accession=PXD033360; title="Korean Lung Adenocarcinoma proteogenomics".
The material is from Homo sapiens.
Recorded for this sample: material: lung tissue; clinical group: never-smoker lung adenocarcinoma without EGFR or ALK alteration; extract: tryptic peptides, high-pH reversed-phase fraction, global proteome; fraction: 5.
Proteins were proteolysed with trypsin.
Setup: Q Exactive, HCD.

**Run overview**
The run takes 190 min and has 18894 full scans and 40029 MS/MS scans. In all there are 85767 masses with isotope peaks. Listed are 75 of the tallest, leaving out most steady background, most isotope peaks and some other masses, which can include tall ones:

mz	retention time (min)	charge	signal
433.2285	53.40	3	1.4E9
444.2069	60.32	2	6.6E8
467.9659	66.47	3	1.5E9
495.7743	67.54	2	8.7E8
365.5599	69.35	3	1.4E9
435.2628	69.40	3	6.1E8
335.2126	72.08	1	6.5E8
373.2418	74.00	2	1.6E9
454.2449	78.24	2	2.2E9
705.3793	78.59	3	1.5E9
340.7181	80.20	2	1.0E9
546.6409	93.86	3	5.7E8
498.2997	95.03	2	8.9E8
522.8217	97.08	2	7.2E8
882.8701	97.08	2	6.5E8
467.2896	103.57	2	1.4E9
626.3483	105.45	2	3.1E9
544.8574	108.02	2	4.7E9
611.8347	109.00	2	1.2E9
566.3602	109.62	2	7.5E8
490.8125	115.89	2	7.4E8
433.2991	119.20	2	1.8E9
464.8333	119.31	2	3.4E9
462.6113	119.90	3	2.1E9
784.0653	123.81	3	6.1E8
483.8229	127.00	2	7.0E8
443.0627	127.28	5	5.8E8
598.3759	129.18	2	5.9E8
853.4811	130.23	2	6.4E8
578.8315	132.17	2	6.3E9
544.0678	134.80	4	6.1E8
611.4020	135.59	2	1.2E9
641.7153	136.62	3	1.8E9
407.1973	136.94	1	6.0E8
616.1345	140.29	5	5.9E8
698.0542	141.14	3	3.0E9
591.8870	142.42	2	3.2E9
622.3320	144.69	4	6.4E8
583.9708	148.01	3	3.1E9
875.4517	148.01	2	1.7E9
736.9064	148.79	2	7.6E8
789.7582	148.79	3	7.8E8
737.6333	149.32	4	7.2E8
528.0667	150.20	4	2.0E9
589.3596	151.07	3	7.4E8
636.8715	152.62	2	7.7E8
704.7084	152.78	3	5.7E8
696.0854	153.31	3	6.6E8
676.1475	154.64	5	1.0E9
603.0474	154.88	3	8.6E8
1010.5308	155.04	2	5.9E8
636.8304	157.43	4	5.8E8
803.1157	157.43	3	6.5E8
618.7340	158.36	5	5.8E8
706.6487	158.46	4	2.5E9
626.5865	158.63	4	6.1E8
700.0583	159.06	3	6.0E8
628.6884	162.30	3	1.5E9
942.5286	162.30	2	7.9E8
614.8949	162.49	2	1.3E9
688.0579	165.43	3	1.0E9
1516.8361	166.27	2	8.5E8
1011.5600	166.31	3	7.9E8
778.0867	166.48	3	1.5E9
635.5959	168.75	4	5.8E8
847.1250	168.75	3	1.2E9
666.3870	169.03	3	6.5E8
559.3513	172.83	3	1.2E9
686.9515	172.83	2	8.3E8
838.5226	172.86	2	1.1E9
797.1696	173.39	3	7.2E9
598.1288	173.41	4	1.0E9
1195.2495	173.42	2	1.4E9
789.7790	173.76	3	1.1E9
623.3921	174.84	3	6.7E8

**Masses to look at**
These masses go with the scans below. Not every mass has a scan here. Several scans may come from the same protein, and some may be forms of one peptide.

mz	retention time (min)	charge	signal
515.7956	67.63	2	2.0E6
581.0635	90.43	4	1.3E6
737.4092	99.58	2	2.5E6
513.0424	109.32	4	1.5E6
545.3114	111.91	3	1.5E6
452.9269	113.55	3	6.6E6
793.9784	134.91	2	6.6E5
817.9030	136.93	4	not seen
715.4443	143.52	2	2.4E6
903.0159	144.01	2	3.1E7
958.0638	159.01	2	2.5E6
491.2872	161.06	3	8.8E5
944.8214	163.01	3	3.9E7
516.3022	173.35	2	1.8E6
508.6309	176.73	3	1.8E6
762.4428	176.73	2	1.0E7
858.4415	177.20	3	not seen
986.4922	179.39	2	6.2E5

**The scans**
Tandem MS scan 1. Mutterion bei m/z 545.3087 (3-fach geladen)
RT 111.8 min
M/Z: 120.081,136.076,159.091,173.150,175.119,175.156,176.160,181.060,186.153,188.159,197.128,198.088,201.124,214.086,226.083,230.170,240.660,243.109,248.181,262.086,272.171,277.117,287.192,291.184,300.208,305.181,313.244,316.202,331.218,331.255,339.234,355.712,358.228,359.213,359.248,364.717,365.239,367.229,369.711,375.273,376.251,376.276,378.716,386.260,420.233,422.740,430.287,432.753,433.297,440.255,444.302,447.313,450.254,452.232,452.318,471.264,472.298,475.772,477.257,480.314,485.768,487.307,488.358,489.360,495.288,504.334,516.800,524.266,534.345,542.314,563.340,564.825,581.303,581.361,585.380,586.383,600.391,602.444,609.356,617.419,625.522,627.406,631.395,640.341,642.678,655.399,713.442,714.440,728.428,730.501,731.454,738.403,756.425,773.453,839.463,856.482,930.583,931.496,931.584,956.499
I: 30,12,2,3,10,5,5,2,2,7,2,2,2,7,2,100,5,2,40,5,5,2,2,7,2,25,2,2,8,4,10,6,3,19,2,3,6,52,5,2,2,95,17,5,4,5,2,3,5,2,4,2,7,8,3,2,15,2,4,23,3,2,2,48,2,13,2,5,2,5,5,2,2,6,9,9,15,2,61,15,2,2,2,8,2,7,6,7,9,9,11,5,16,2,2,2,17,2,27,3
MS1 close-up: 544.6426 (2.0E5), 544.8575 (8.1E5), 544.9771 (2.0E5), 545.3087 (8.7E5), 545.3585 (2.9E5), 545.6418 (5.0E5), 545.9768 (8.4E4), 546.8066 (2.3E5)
What it could be:
1. [+229.1629]-HLEFM[+15.9949]NQLK[+229.1629] 99%
Protein: Kinesin light chain 1 (KLC1, Q07866)
Matched peaks:
  376.276 y1 +K[+229.1629]
  489.360 y2 +L
  617.419 y3 +Q
  367.229 b1 +[+229.1629]-H
  480.314 b2 +L
  240.660 b2^2
  609.356 b3 +E
  305.181 b3^2
  756.425 b4 +F
  378.716 b4^2
  452.232 b5^2 +M[+15.9949]
  359.248 y1-NH3
  600.391 y3-NH3
  714.440 y4-NH3
  369.711 b4-H2O^2
  839.463 b5-CH4SO
  339.234 a1
  452.318 a2
  581.361 a3
  728.428 a4
  243.109 internal NQ
  262.086 internal M[+15.9949]N
  277.117 internal EF
  120.081 imm(F)
  230.170 cleaved tag

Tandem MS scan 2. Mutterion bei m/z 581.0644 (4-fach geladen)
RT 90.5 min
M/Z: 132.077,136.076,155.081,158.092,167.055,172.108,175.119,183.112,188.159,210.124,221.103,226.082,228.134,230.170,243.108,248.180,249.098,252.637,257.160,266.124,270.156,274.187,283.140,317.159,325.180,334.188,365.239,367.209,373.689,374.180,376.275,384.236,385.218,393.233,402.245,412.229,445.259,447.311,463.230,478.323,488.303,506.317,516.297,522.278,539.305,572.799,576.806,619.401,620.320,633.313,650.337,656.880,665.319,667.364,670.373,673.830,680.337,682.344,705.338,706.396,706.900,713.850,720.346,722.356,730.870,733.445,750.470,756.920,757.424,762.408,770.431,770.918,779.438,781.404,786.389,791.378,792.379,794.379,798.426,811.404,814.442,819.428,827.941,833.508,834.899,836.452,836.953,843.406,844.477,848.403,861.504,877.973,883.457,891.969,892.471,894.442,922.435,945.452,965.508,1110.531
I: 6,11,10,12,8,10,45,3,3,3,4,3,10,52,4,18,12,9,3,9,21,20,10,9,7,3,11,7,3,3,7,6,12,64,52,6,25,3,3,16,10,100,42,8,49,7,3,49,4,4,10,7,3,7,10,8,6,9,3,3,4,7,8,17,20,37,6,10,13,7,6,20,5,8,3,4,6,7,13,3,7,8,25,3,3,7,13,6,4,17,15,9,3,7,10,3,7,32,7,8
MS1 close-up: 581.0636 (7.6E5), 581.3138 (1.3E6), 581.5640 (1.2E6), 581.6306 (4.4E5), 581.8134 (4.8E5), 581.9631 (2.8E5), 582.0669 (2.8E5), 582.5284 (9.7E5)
What it could be:
1. [+229.1629]-YLLNQPPREAENQHQVR 99%
Protein: Long-chain fatty acid transport protein 4 (SLC27A4, Q6P1M0)
Matched peaks:
  175.119 y1 +R
  274.187 y2 +V
  402.245 y3 +Q
  539.305 y4 +H
  270.156 y4^2
  667.364 y5 +Q
  334.188 y5^2
  781.404 y6 +N
  1110.531 y9 +EAE
  682.344 y11^2 +PR
  730.870 y12^2 +P
  393.233 b1 +[+229.1629]-Y
  506.317 b2 +L
  619.401 b3 +L
  733.445 b4 +N
  861.504 b5 +Q
  706.396 b10^2
  770.918 b11^2 +E
  827.941 b12^2 +N
  891.969 b13^2 +Q
  158.092 y1-NH3
  257.160 y2-NH3
  384.236 y3-H2O
  385.218 y3-NH3
  522.278 y4-NH3
  650.337 y5-NH3
  673.830 y11-NH3^2
  722.356 y12-NH3^2
  786.389 y13-NH3^2
  843.406 y14-NH3^2
  488.303 b2-H2O
  844.477 b5-NH3
  762.408 b11-NH3^2
  819.428 b12-NH3^2
  883.457 b13-NH3^2
  365.239 a1
  478.323 a2
  833.508 a5
  576.806 precursor-NH3^4
  228.134 internal LN
  243.108 internal NQ
  266.124 internal QH
  680.337 internal PPREAE
  136.076 imm(Y)
  230.170 cleaved tag
  706.900 b10^2 M+1
  892.471 b13^2 M+1
Likely also present: [+229.1629]-SQAPGQPGASQWGSR (3+), giving b2 445.259, b3 516.297, y5 633.313, b5 670.373, y6 720.346, y7 791.378, b6 798.426, y8 848.403, y9 945.452

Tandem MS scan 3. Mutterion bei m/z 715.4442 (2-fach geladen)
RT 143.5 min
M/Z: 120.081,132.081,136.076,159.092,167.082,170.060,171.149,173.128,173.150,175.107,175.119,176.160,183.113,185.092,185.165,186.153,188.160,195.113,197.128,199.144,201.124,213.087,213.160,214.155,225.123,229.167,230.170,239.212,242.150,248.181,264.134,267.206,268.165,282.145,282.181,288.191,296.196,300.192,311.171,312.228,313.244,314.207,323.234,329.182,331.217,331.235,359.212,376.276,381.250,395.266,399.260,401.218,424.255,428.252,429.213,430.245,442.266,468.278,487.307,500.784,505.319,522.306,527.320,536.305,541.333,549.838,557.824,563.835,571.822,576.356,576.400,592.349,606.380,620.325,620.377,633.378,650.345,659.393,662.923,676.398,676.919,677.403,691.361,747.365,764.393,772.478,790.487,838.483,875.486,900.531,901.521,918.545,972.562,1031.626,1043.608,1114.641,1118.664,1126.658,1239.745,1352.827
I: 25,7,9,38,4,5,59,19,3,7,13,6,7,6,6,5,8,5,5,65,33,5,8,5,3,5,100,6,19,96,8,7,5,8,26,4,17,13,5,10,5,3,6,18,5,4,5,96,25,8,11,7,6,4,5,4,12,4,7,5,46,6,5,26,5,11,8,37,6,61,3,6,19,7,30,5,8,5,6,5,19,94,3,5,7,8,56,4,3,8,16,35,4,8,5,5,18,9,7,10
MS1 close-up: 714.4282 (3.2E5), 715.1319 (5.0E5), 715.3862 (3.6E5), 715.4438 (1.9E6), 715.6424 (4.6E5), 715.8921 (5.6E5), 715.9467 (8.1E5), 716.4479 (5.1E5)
What it could be:
1. VVISLQLTAEK[+229.1629] 99%
Protein: Peroxiredoxin-6 (PRDX6, P30041)
Matched peaks:
  376.276 y1 +K[+229.1629]
  505.319 y2 +E
  576.356 y3 +A
  677.403 y4 +T
  790.487 y5 +L
  918.545 y6 +Q
  1031.626 y7 +L
  1118.664 y8 +S
  199.144 b2 +VV
  312.228 b3 +I
  399.260 b4 +S
  487.307 y2-H2O
  659.393 y4-H2O
  772.478 y5-H2O
  900.531 y6-H2O
  901.521 y6-NH3
  381.250 b4-H2O
  171.149 a2
  173.128 internal IS-CO
  183.113 internal IS-H2O
  185.165 internal VI-CO
  201.124 internal IS
  213.160 internal VI
  214.155 internal LQ-CO
  242.150 internal LQ
  282.181 internal VIS-H2O
  296.196 internal ISL-H2O
  300.192 internal VIS
  311.171 internal SLQ-H2O
  314.207 internal ISL
  329.182 internal SLQ
  442.266 internal ISLQ
  230.170 cleaved tag

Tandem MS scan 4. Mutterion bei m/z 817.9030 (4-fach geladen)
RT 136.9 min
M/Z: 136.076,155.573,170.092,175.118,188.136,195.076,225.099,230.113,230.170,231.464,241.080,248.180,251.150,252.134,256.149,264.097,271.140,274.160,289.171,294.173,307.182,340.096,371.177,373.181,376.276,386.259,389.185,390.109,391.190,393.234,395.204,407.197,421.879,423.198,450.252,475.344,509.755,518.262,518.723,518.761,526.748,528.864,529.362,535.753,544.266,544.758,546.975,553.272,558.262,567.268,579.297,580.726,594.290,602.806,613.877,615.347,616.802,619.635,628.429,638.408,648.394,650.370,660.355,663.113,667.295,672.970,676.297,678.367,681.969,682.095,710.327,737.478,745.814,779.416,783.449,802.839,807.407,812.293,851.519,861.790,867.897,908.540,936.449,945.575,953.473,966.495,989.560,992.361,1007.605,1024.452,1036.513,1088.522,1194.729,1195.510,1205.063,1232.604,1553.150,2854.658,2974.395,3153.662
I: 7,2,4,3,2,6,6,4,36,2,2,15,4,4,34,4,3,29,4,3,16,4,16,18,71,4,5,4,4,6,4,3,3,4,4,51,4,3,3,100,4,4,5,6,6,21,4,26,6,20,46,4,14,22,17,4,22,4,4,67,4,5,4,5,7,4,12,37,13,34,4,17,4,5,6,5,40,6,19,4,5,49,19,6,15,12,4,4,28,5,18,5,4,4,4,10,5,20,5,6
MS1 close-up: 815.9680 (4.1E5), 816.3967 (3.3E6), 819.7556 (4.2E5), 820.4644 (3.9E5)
What it could be: no reliable match

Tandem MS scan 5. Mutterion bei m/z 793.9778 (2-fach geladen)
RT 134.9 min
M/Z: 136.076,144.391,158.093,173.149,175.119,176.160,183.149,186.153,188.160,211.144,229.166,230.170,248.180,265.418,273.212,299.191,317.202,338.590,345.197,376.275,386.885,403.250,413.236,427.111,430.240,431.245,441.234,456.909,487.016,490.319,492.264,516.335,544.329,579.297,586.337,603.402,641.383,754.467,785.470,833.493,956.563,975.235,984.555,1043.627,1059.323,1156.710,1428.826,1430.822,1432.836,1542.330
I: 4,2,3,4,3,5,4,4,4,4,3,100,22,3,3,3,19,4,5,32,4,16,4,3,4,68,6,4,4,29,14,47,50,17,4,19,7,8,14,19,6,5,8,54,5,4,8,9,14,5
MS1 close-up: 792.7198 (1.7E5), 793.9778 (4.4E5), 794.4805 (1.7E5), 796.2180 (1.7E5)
What it could be:
1. [+229.1629]-SNLPLTEINK[+229.1629] 99%
Protein: DNA-directed RNA polymerase III subunit RPC6 (POLR3F, Q9H1D9)
Matched peaks:
  376.275 y1 +K[+229.1629]
  490.319 y2 +N
  603.402 y3 +I
  833.493 y5 +TE
  1043.627 y7 +PL
  1156.710 y8 +L
  317.202 b1 +[+229.1629]-S
  431.245 b2 +N
  544.329 b3 +L
  641.383 b4 +P
  754.467 b5 +L
  984.555 b7 +TE
  413.236 b2-H2O
  403.250 a2
  516.335 a3
  956.563 a7
  785.470 precursor-NH3^2
  183.149 internal LP-CO
  211.144 internal LP
  441.234 internal PLTE
  230.170 cleaved tag

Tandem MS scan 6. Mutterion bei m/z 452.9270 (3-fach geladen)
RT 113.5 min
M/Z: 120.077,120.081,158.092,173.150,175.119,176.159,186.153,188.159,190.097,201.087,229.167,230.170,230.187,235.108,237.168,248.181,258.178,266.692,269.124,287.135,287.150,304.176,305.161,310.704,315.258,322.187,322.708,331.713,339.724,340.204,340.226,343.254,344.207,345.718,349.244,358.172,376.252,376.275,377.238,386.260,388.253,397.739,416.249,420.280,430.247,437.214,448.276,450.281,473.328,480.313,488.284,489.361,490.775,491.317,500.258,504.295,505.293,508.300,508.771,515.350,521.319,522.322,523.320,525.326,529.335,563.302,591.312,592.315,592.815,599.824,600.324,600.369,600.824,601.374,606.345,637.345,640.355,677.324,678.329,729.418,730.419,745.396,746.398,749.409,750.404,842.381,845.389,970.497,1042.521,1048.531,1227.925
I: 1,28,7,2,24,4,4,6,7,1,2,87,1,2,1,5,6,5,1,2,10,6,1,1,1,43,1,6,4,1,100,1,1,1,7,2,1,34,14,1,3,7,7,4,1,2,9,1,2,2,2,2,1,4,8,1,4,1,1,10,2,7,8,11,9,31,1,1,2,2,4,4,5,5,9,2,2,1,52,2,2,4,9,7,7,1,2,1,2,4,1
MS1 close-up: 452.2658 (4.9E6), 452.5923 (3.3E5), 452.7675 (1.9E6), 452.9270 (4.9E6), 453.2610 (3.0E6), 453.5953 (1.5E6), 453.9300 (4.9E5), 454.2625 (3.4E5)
What it could be:
1. [+229.1629]-FADDFRK[+229.1629] 99%
Protein: E3 ubiquitin-protein ligase DTX3L (DTX3L, Q8TDB6)
Matched peaks:
  376.275 y1 +K[+229.1629]
  266.692 y2^2 +R
  340.226 y3^2 +F
  397.739 y4^2 +D
  490.775 y6^2 +AD
  377.238 b1 +[+229.1629]-F
  448.276 b2 +A
  563.302 b3 +D
  678.329 b4 +D
  515.350 y2-NH3
  258.178 y2-NH3^2
  331.713 y3-NH3^2
  349.244 a1
  420.280 a2
  304.176 internal FR
  120.081 imm(F)
  230.170 cleaved tag

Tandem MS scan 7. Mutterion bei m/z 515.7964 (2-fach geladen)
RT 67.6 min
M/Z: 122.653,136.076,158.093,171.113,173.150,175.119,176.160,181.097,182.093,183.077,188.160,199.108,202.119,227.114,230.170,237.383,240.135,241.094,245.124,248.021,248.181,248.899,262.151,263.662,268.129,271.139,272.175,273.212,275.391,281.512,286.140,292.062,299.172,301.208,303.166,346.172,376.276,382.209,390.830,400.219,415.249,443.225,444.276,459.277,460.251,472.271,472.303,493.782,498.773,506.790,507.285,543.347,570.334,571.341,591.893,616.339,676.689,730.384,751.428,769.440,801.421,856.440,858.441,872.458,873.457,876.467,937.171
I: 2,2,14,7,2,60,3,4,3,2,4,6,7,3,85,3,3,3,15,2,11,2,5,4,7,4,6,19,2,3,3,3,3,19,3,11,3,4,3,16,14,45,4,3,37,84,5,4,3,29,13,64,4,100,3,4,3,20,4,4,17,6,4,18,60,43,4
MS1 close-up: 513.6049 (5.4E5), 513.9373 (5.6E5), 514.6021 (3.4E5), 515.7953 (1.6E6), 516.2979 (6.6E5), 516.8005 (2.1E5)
What it could be:
1. [+229.1629]-ANGVPTSR 99%
Protein: Solute carrier family 15 member 4 (SLC15A4, Q8N697)
Matched peaks:
  175.119 y1 +R
  262.151 y2 +S
  460.251 y4 +PT
  616.339 y6 +GV
  730.384 y7 +N
  301.208 b1 +[+229.1629]-A
  415.249 b2 +N
  472.271 b3 +G
  571.341 b4 +V
  769.440 b6 +PT
  158.093 y1-NH3
  245.124 y2-NH3
  346.172 y3-NH3
  443.225 y4-NH3
  751.428 b6-H2O
  273.212 a1
  444.276 a3
  543.347 a4
  506.790 precursor-H2O^2
  507.285 precursor-NH3^2
  171.113 internal PT-CO
  181.097 internal PT-H2O
  199.108 internal PT
  268.129 internal PTS-H2O
  271.139 internal NGV
  286.140 internal PTS
  230.170 cleaved tag

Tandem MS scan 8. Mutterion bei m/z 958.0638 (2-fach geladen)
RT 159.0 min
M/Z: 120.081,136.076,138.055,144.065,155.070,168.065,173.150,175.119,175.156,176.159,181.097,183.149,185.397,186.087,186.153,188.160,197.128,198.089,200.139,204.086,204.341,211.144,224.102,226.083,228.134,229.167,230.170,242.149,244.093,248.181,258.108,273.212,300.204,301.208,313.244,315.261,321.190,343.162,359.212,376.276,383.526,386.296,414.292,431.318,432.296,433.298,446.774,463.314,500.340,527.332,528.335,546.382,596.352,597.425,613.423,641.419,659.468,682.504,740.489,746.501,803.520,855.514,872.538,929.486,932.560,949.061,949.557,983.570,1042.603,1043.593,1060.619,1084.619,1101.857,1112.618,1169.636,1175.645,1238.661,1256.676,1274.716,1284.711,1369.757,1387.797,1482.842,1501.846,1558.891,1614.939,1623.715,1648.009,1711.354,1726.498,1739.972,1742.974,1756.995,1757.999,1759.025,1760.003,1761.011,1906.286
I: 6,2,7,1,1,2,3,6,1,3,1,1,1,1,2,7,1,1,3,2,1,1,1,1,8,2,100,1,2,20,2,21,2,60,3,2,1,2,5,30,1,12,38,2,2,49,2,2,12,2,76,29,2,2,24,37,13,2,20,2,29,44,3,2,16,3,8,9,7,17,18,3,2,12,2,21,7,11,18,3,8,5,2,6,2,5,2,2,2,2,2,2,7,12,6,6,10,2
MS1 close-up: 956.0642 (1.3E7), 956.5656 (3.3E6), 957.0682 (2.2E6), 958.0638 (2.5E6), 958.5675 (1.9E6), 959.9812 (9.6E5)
What it could be:
1. [+229.1629]-ALNIVDQEGSLLGK[+229.1629] 99%
Protein: SURP and G-patch domain-containing protein 2 (SUGP2, Q8IX01)
Matched peaks:
  376.276 y1 +K[+229.1629]
  433.298 y2 +G
  546.382 y3 +L
  659.468 y4 +L
  746.501 y5 +S
  803.520 y6 +G
  932.560 y7 +E
  1060.619 y8 +Q
  1175.645 y9 +D
  1274.716 y10 +V
  1387.797 y11 +I
  1501.846 y12 +N
  1614.939 y13 +L
  301.208 b1 +[+229.1629]-A
  414.292 b2 +L
  528.335 b3 +N
  641.419 b4 +I
  740.489 b5 +V
  855.514 b6 +D
  983.570 b7 +Q
  1112.618 b8 +E
  1169.636 b9 +G
  1256.676 b10 +S
  1369.757 b11 +L
  1482.842 b12 +L
  1042.603 y8-H2O
  1043.593 y8-NH3
  1238.661 b10-H2O
  273.212 a1
  386.296 a2
  500.340 a3
  613.423 a4
  1084.619 a8
  949.061 precursor-H2O^2
  949.557 precursor-NH3^2
  200.139 internal LN-CO
  228.134 internal LN
  244.093 internal DQ
  258.108 internal QE
  343.162 internal VDQ
  230.170 cleaved tag

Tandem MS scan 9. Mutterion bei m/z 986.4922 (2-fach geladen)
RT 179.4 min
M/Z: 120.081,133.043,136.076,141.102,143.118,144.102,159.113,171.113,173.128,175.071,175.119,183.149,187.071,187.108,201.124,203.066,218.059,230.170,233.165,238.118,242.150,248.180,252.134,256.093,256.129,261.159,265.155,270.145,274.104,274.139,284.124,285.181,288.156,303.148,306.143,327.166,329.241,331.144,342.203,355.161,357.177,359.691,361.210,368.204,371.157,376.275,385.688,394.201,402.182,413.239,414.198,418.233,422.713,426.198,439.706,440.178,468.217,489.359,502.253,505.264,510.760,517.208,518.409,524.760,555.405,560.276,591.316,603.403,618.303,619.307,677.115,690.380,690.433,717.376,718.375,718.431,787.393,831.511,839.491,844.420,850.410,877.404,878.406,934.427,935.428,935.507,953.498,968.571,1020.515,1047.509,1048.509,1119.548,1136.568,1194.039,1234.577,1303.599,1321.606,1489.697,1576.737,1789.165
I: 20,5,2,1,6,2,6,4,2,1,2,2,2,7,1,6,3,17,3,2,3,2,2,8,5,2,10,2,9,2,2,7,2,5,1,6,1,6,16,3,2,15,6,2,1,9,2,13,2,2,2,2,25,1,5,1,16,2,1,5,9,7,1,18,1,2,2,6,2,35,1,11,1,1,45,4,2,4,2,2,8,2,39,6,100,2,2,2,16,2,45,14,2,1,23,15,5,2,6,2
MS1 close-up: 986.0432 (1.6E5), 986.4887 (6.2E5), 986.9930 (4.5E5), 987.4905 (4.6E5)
What it could be:
1. [+229.1629]-MGSNVC[+57.0215]GIADSVSSIFV 99%
Protein: Cathepsin O (CTSO, P43234)
Matched peaks:
  265.155 y2 +FV
  361.210 b1 +[+229.1629]-M
  418.233 b2 +G
  505.264 b3 +S
  619.307 b4 +N
  718.375 b5 +V
  878.406 b6 +C[+57.0215]
  935.428 b7 +G
  1048.509 b8 +I
  1119.548 b9 +A
  1234.577 b10 +D
  1321.606 b11 +S
  1303.599 b11-H2O
  1489.697 b13-H2O
  1576.737 b14-H2O
  591.316 a4
  690.380 a5
  850.410 a6
  1020.515 a8
  143.118 internal GI-CO
  159.113 internal SV-CO
  171.113 internal GI
  173.128 internal SI-CO
  175.071 internal SS
  187.071 internal AD
  187.108 internal SV
  201.124 internal SI
  203.066 internal DS
  218.059 internal C[+57.0215]G
  233.165 internal IF-CO
  242.150 internal GIA
  256.093 internal ADS-H2O
  256.129 internal SVS-H2O
  261.159 internal IF
  270.145 internal SSI-H2O
  274.104 internal ADS
  274.139 internal SVS
  288.156 internal SSI
  331.144 internal C[+57.0215]GI
  357.177 internal GIAD
  402.182 internal C[+57.0215]GIA
  120.081 imm(F)
  133.043 imm(C(cam))
  230.170 cleaved tag

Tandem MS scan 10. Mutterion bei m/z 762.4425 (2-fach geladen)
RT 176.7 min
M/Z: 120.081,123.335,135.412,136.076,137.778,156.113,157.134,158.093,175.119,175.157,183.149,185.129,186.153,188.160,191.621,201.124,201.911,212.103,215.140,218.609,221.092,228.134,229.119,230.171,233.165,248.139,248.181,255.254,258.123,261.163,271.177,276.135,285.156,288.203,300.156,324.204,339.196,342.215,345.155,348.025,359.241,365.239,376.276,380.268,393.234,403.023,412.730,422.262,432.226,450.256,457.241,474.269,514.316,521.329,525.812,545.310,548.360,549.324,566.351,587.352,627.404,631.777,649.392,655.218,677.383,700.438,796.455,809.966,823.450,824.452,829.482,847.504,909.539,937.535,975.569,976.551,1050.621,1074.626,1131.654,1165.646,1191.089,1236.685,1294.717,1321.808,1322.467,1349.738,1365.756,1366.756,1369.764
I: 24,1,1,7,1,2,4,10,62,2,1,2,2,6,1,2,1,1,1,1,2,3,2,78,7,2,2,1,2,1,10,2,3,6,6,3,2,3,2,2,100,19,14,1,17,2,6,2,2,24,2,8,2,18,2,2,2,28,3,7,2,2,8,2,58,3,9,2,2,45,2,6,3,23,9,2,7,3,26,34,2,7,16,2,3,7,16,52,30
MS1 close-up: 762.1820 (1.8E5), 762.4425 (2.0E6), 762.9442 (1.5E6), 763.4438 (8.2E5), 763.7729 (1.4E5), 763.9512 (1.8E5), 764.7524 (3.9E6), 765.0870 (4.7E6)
What it could be:
1. [+229.1629]-YGVQFILDALR 99%
Protein: Neurobeachin-like protein 2 (NBEAL2, Q6ZNJ1)
Matched peaks:
  175.119 y1 +R
  288.203 y2 +L
  359.241 y3 +A
  474.269 y4 +D
  587.352 y5 +L
  700.438 y6 +I
  847.504 y7 +F
  975.569 y8 +Q
  1074.626 y9 +V
  1131.654 y10 +G
  393.234 b1 +[+229.1629]-Y
  450.256 b2 +G
  549.324 b3 +V
  677.383 b4 +Q
  824.452 b5 +F
  937.535 b6 +I
  1050.621 b7 +L
  1165.646 b8 +D
  1236.685 b9 +A
  158.093 y1-NH3
  271.177 y2-NH3
  342.215 y3-NH3
  457.241 y4-NH3
  365.239 a1
  422.262 a2
  521.329 a3
  649.392 a4
  796.455 a5
  909.539 a6
  157.134 internal AL-CO
  185.129 internal AL
  201.124 internal LD-CO
  228.134 internal VQ
  229.119 internal LD
  233.165 internal FI-CO
  248.139 internal QF-CO
  261.163 internal FI
  276.135 internal QF
  285.156 internal GVQ
  300.156 internal LDA
  432.226 internal GVQF
  120.081 imm(F)
  136.076 imm(Y)
  230.171 cleaved tag

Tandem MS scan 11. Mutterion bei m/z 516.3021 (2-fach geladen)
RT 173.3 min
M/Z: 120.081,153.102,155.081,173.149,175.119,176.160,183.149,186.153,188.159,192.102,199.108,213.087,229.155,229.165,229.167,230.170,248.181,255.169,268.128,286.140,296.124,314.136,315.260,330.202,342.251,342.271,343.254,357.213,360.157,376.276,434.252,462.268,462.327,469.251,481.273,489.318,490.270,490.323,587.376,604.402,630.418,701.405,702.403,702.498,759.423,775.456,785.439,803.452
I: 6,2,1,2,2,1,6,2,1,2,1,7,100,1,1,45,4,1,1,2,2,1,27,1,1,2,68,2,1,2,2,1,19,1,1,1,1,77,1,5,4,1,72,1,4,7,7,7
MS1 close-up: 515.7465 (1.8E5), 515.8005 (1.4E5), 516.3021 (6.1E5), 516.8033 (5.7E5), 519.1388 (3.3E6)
What it could be:
1. [+229.1629]-LFPDTPL 85%
Protein: Interleukin enhancer-binding factor 3 (ILF3, Q12906)
Matched peaks:
  229.155 y2 +PL
  330.202 y3 +T
  343.254 b1 +[+229.1629]-L
  490.323 b2 +F
  587.376 b3 +P
  702.403 b4 +D
  803.452 b5 +T
  785.439 b5-H2O
  315.260 a1
  462.327 a2
  775.456 a5
  199.108 internal TP
  213.087 internal PD
  296.124 internal PDT-H2O
  314.136 internal PDT
  360.157 internal FPD
  120.081 imm(F)
  230.170 cleaved tag

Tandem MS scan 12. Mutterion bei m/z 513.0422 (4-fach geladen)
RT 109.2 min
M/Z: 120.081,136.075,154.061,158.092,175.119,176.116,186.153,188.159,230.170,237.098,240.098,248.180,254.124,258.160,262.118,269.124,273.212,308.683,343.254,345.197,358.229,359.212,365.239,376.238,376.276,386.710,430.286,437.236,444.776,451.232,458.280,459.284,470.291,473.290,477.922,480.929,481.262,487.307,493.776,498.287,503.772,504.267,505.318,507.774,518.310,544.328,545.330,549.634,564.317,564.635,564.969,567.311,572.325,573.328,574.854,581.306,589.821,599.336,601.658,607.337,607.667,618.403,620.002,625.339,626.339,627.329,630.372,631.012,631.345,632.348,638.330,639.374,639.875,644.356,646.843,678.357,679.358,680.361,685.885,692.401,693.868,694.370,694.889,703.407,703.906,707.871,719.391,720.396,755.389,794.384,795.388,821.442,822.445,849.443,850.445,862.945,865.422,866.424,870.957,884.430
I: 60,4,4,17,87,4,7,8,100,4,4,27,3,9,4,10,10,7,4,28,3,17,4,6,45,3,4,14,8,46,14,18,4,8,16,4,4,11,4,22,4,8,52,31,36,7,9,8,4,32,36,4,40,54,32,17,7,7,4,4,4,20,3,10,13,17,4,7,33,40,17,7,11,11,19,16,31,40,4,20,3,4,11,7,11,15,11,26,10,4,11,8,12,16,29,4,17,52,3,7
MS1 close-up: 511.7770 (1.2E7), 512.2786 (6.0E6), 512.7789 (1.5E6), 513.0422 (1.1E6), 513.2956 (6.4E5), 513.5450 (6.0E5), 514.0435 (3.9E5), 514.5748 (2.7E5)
What it could be:
1. [+229.1629]-EREQELFNRIEK[+229.1629] 99%
Protein: RNA polymerase-associated protein RTF1 homolog (RTF1, Q92541)
Matched peaks:
  376.276 y1 +K[+229.1629]
  505.318 y2 +E
  618.403 y3 +I
  444.776 y5^2 +NR
  518.310 y6^2 +F
  574.854 y7^2 +L
  639.374 y8^2 +E
  703.407 y9^2 +Q
  564.317 y11^3 +RE
  359.212 b1 +[+229.1629]-E
  258.160 b2^2 +R
  644.356 b3 +E
  386.710 b4^2 +Q
  451.232 b5^2 +E
  507.774 b6^2 +L
  581.306 b7^2 +F
  638.330 b8^2 +N
  477.922 b9^3 +R
  487.307 y2-H2O
  630.372 y8-H2O^2
  694.889 y9-NH3^2
  498.287 b2-NH3
  626.339 b3-H2O
  627.329 b3-NH3
  755.389 b4-NH3
  884.430 b5-NH3
  707.871 b9-NH3^2
  120.081 imm(F)
  230.170 cleaved tag
  639.875 y8^2 M+1

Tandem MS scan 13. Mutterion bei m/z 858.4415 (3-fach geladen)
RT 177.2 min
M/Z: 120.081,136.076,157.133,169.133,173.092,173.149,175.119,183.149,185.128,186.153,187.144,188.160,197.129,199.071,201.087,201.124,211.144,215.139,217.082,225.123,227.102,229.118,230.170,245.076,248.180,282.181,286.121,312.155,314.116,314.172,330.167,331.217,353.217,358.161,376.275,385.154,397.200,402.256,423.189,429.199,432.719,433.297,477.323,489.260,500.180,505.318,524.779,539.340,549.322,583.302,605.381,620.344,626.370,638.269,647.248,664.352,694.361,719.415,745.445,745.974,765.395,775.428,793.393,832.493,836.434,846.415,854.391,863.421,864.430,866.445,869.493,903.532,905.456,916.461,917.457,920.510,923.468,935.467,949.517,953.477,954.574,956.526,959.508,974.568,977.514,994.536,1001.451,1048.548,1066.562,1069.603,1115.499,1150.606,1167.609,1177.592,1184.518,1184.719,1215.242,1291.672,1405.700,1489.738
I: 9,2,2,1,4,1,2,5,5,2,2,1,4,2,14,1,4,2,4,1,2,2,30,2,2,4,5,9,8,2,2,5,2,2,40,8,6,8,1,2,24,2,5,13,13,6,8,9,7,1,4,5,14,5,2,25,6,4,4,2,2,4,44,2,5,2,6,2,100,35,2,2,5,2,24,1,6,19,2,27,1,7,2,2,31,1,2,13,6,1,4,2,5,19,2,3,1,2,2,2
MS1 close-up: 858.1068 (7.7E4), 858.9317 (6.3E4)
What it could be: unidentified

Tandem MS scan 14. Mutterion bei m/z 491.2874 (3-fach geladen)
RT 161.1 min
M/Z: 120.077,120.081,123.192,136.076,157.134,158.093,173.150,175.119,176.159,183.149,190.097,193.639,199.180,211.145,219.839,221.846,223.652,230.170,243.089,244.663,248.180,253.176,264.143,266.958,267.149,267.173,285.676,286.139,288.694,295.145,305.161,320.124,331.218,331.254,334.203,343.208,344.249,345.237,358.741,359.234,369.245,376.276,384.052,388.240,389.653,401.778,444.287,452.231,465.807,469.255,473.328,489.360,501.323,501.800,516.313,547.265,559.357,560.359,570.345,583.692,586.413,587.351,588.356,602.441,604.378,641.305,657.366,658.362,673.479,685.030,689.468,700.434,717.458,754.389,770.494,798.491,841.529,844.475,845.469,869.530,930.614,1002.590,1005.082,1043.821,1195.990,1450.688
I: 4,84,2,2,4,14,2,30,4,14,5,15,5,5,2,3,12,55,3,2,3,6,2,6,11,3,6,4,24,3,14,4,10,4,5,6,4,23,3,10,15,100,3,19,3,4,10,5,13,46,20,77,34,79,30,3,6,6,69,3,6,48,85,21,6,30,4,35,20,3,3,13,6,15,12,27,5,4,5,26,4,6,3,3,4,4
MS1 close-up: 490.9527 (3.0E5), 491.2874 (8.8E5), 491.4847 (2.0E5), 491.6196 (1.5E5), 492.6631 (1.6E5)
What it could be:
1. [+229.1629]-RFALLGDFFR selected as M+1 99%
Protein: Cathelicidin antimicrobial peptide (CAMP, P49913)
Matched peaks:
  175.119 y1 +R
  469.255 y3 +FF
  641.305 y5 +GD
  754.389 y6 +L
  193.639 b1^2 +[+229.1629]-R
  267.173 b2^2 +F
  604.378 b3 +A
  717.458 b4 +L
  359.234 b4^2
  444.287 b6^2 +LG
  1002.590 b7 +D
  501.800 b7^2
  158.093 y1-NH3
  305.161 y2-NH3
  452.231 y3-NH3
  516.313 b2-NH3
  587.351 b3-NH3
  700.434 b4-NH3
  689.468 a4
  286.139 internal LGD
  320.124 internal GDF
  120.081 imm(F)
  230.170 cleaved tag
  588.356 b3-NH3 M+1

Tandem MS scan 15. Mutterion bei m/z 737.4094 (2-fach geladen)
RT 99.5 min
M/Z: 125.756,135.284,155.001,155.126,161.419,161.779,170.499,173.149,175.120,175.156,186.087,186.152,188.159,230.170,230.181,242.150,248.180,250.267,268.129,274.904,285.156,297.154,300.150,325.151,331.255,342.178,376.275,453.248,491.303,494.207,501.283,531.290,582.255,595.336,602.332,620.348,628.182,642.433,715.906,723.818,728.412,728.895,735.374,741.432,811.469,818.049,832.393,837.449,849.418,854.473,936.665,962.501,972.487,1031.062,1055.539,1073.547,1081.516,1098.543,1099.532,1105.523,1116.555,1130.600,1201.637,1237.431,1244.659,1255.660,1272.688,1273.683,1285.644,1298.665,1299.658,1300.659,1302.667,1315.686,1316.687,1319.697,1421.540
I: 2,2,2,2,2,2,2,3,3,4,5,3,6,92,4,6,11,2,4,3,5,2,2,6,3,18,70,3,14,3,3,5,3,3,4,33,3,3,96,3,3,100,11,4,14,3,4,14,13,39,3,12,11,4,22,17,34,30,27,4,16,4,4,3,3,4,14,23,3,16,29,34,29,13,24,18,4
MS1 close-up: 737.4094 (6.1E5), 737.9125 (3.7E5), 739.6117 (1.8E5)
What it could be: unknown

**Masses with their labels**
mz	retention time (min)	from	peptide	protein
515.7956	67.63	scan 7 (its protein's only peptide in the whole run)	[+229.1629]-ANGVPTSR	SLC15A4 (rests on one peptide)
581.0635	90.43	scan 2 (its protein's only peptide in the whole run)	[+229.1629]-YLLNQPPREAENQHQVR	SLC27A4 (rests on one peptide)
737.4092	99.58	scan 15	unknown	-
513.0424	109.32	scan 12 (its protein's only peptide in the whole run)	[+229.1629]-EREQELFNRIEK[+229.1629]	RTF1 (rests on one peptide)
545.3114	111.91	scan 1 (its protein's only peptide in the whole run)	[+229.1629]-HLEFM[+15.9949]NQLK[+229.1629]	KLC1 (rests on one peptide)
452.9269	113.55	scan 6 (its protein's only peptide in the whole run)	[+229.1629]-FADDFRK[+229.1629]	DTX3L (rests on one peptide)
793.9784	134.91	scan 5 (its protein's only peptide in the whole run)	[+229.1629]-SNLPLTEINK[+229.1629]	POLR3F (rests on one peptide)
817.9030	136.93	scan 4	unknown	-
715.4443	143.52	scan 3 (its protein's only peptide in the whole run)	VVISLQLTAEK[+229.1629]	PRDX6 (rests on one peptide)
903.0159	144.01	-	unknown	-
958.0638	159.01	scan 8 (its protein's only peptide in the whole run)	[+229.1629]-ALNIVDQEGSLLGK[+229.1629]	SUGP2 (rests on one peptide)
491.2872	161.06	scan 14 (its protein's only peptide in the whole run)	[+229.1629]-RFALLGDFFR selected as M+1	CAMP (rests on one peptide)
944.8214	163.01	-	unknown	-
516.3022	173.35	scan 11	[+229.1629]-LFPDTPL	ILF3
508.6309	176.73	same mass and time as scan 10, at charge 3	[+229.1629]-YGVQFILDALR	NBEAL2
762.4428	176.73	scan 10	[+229.1629]-YGVQFILDALR	NBEAL2
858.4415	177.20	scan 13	unknown	-
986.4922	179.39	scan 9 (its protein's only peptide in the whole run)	[+229.1629]-MGSNVC[+57.0215]GIADSVSSIFV	CTSO (rests on one peptide)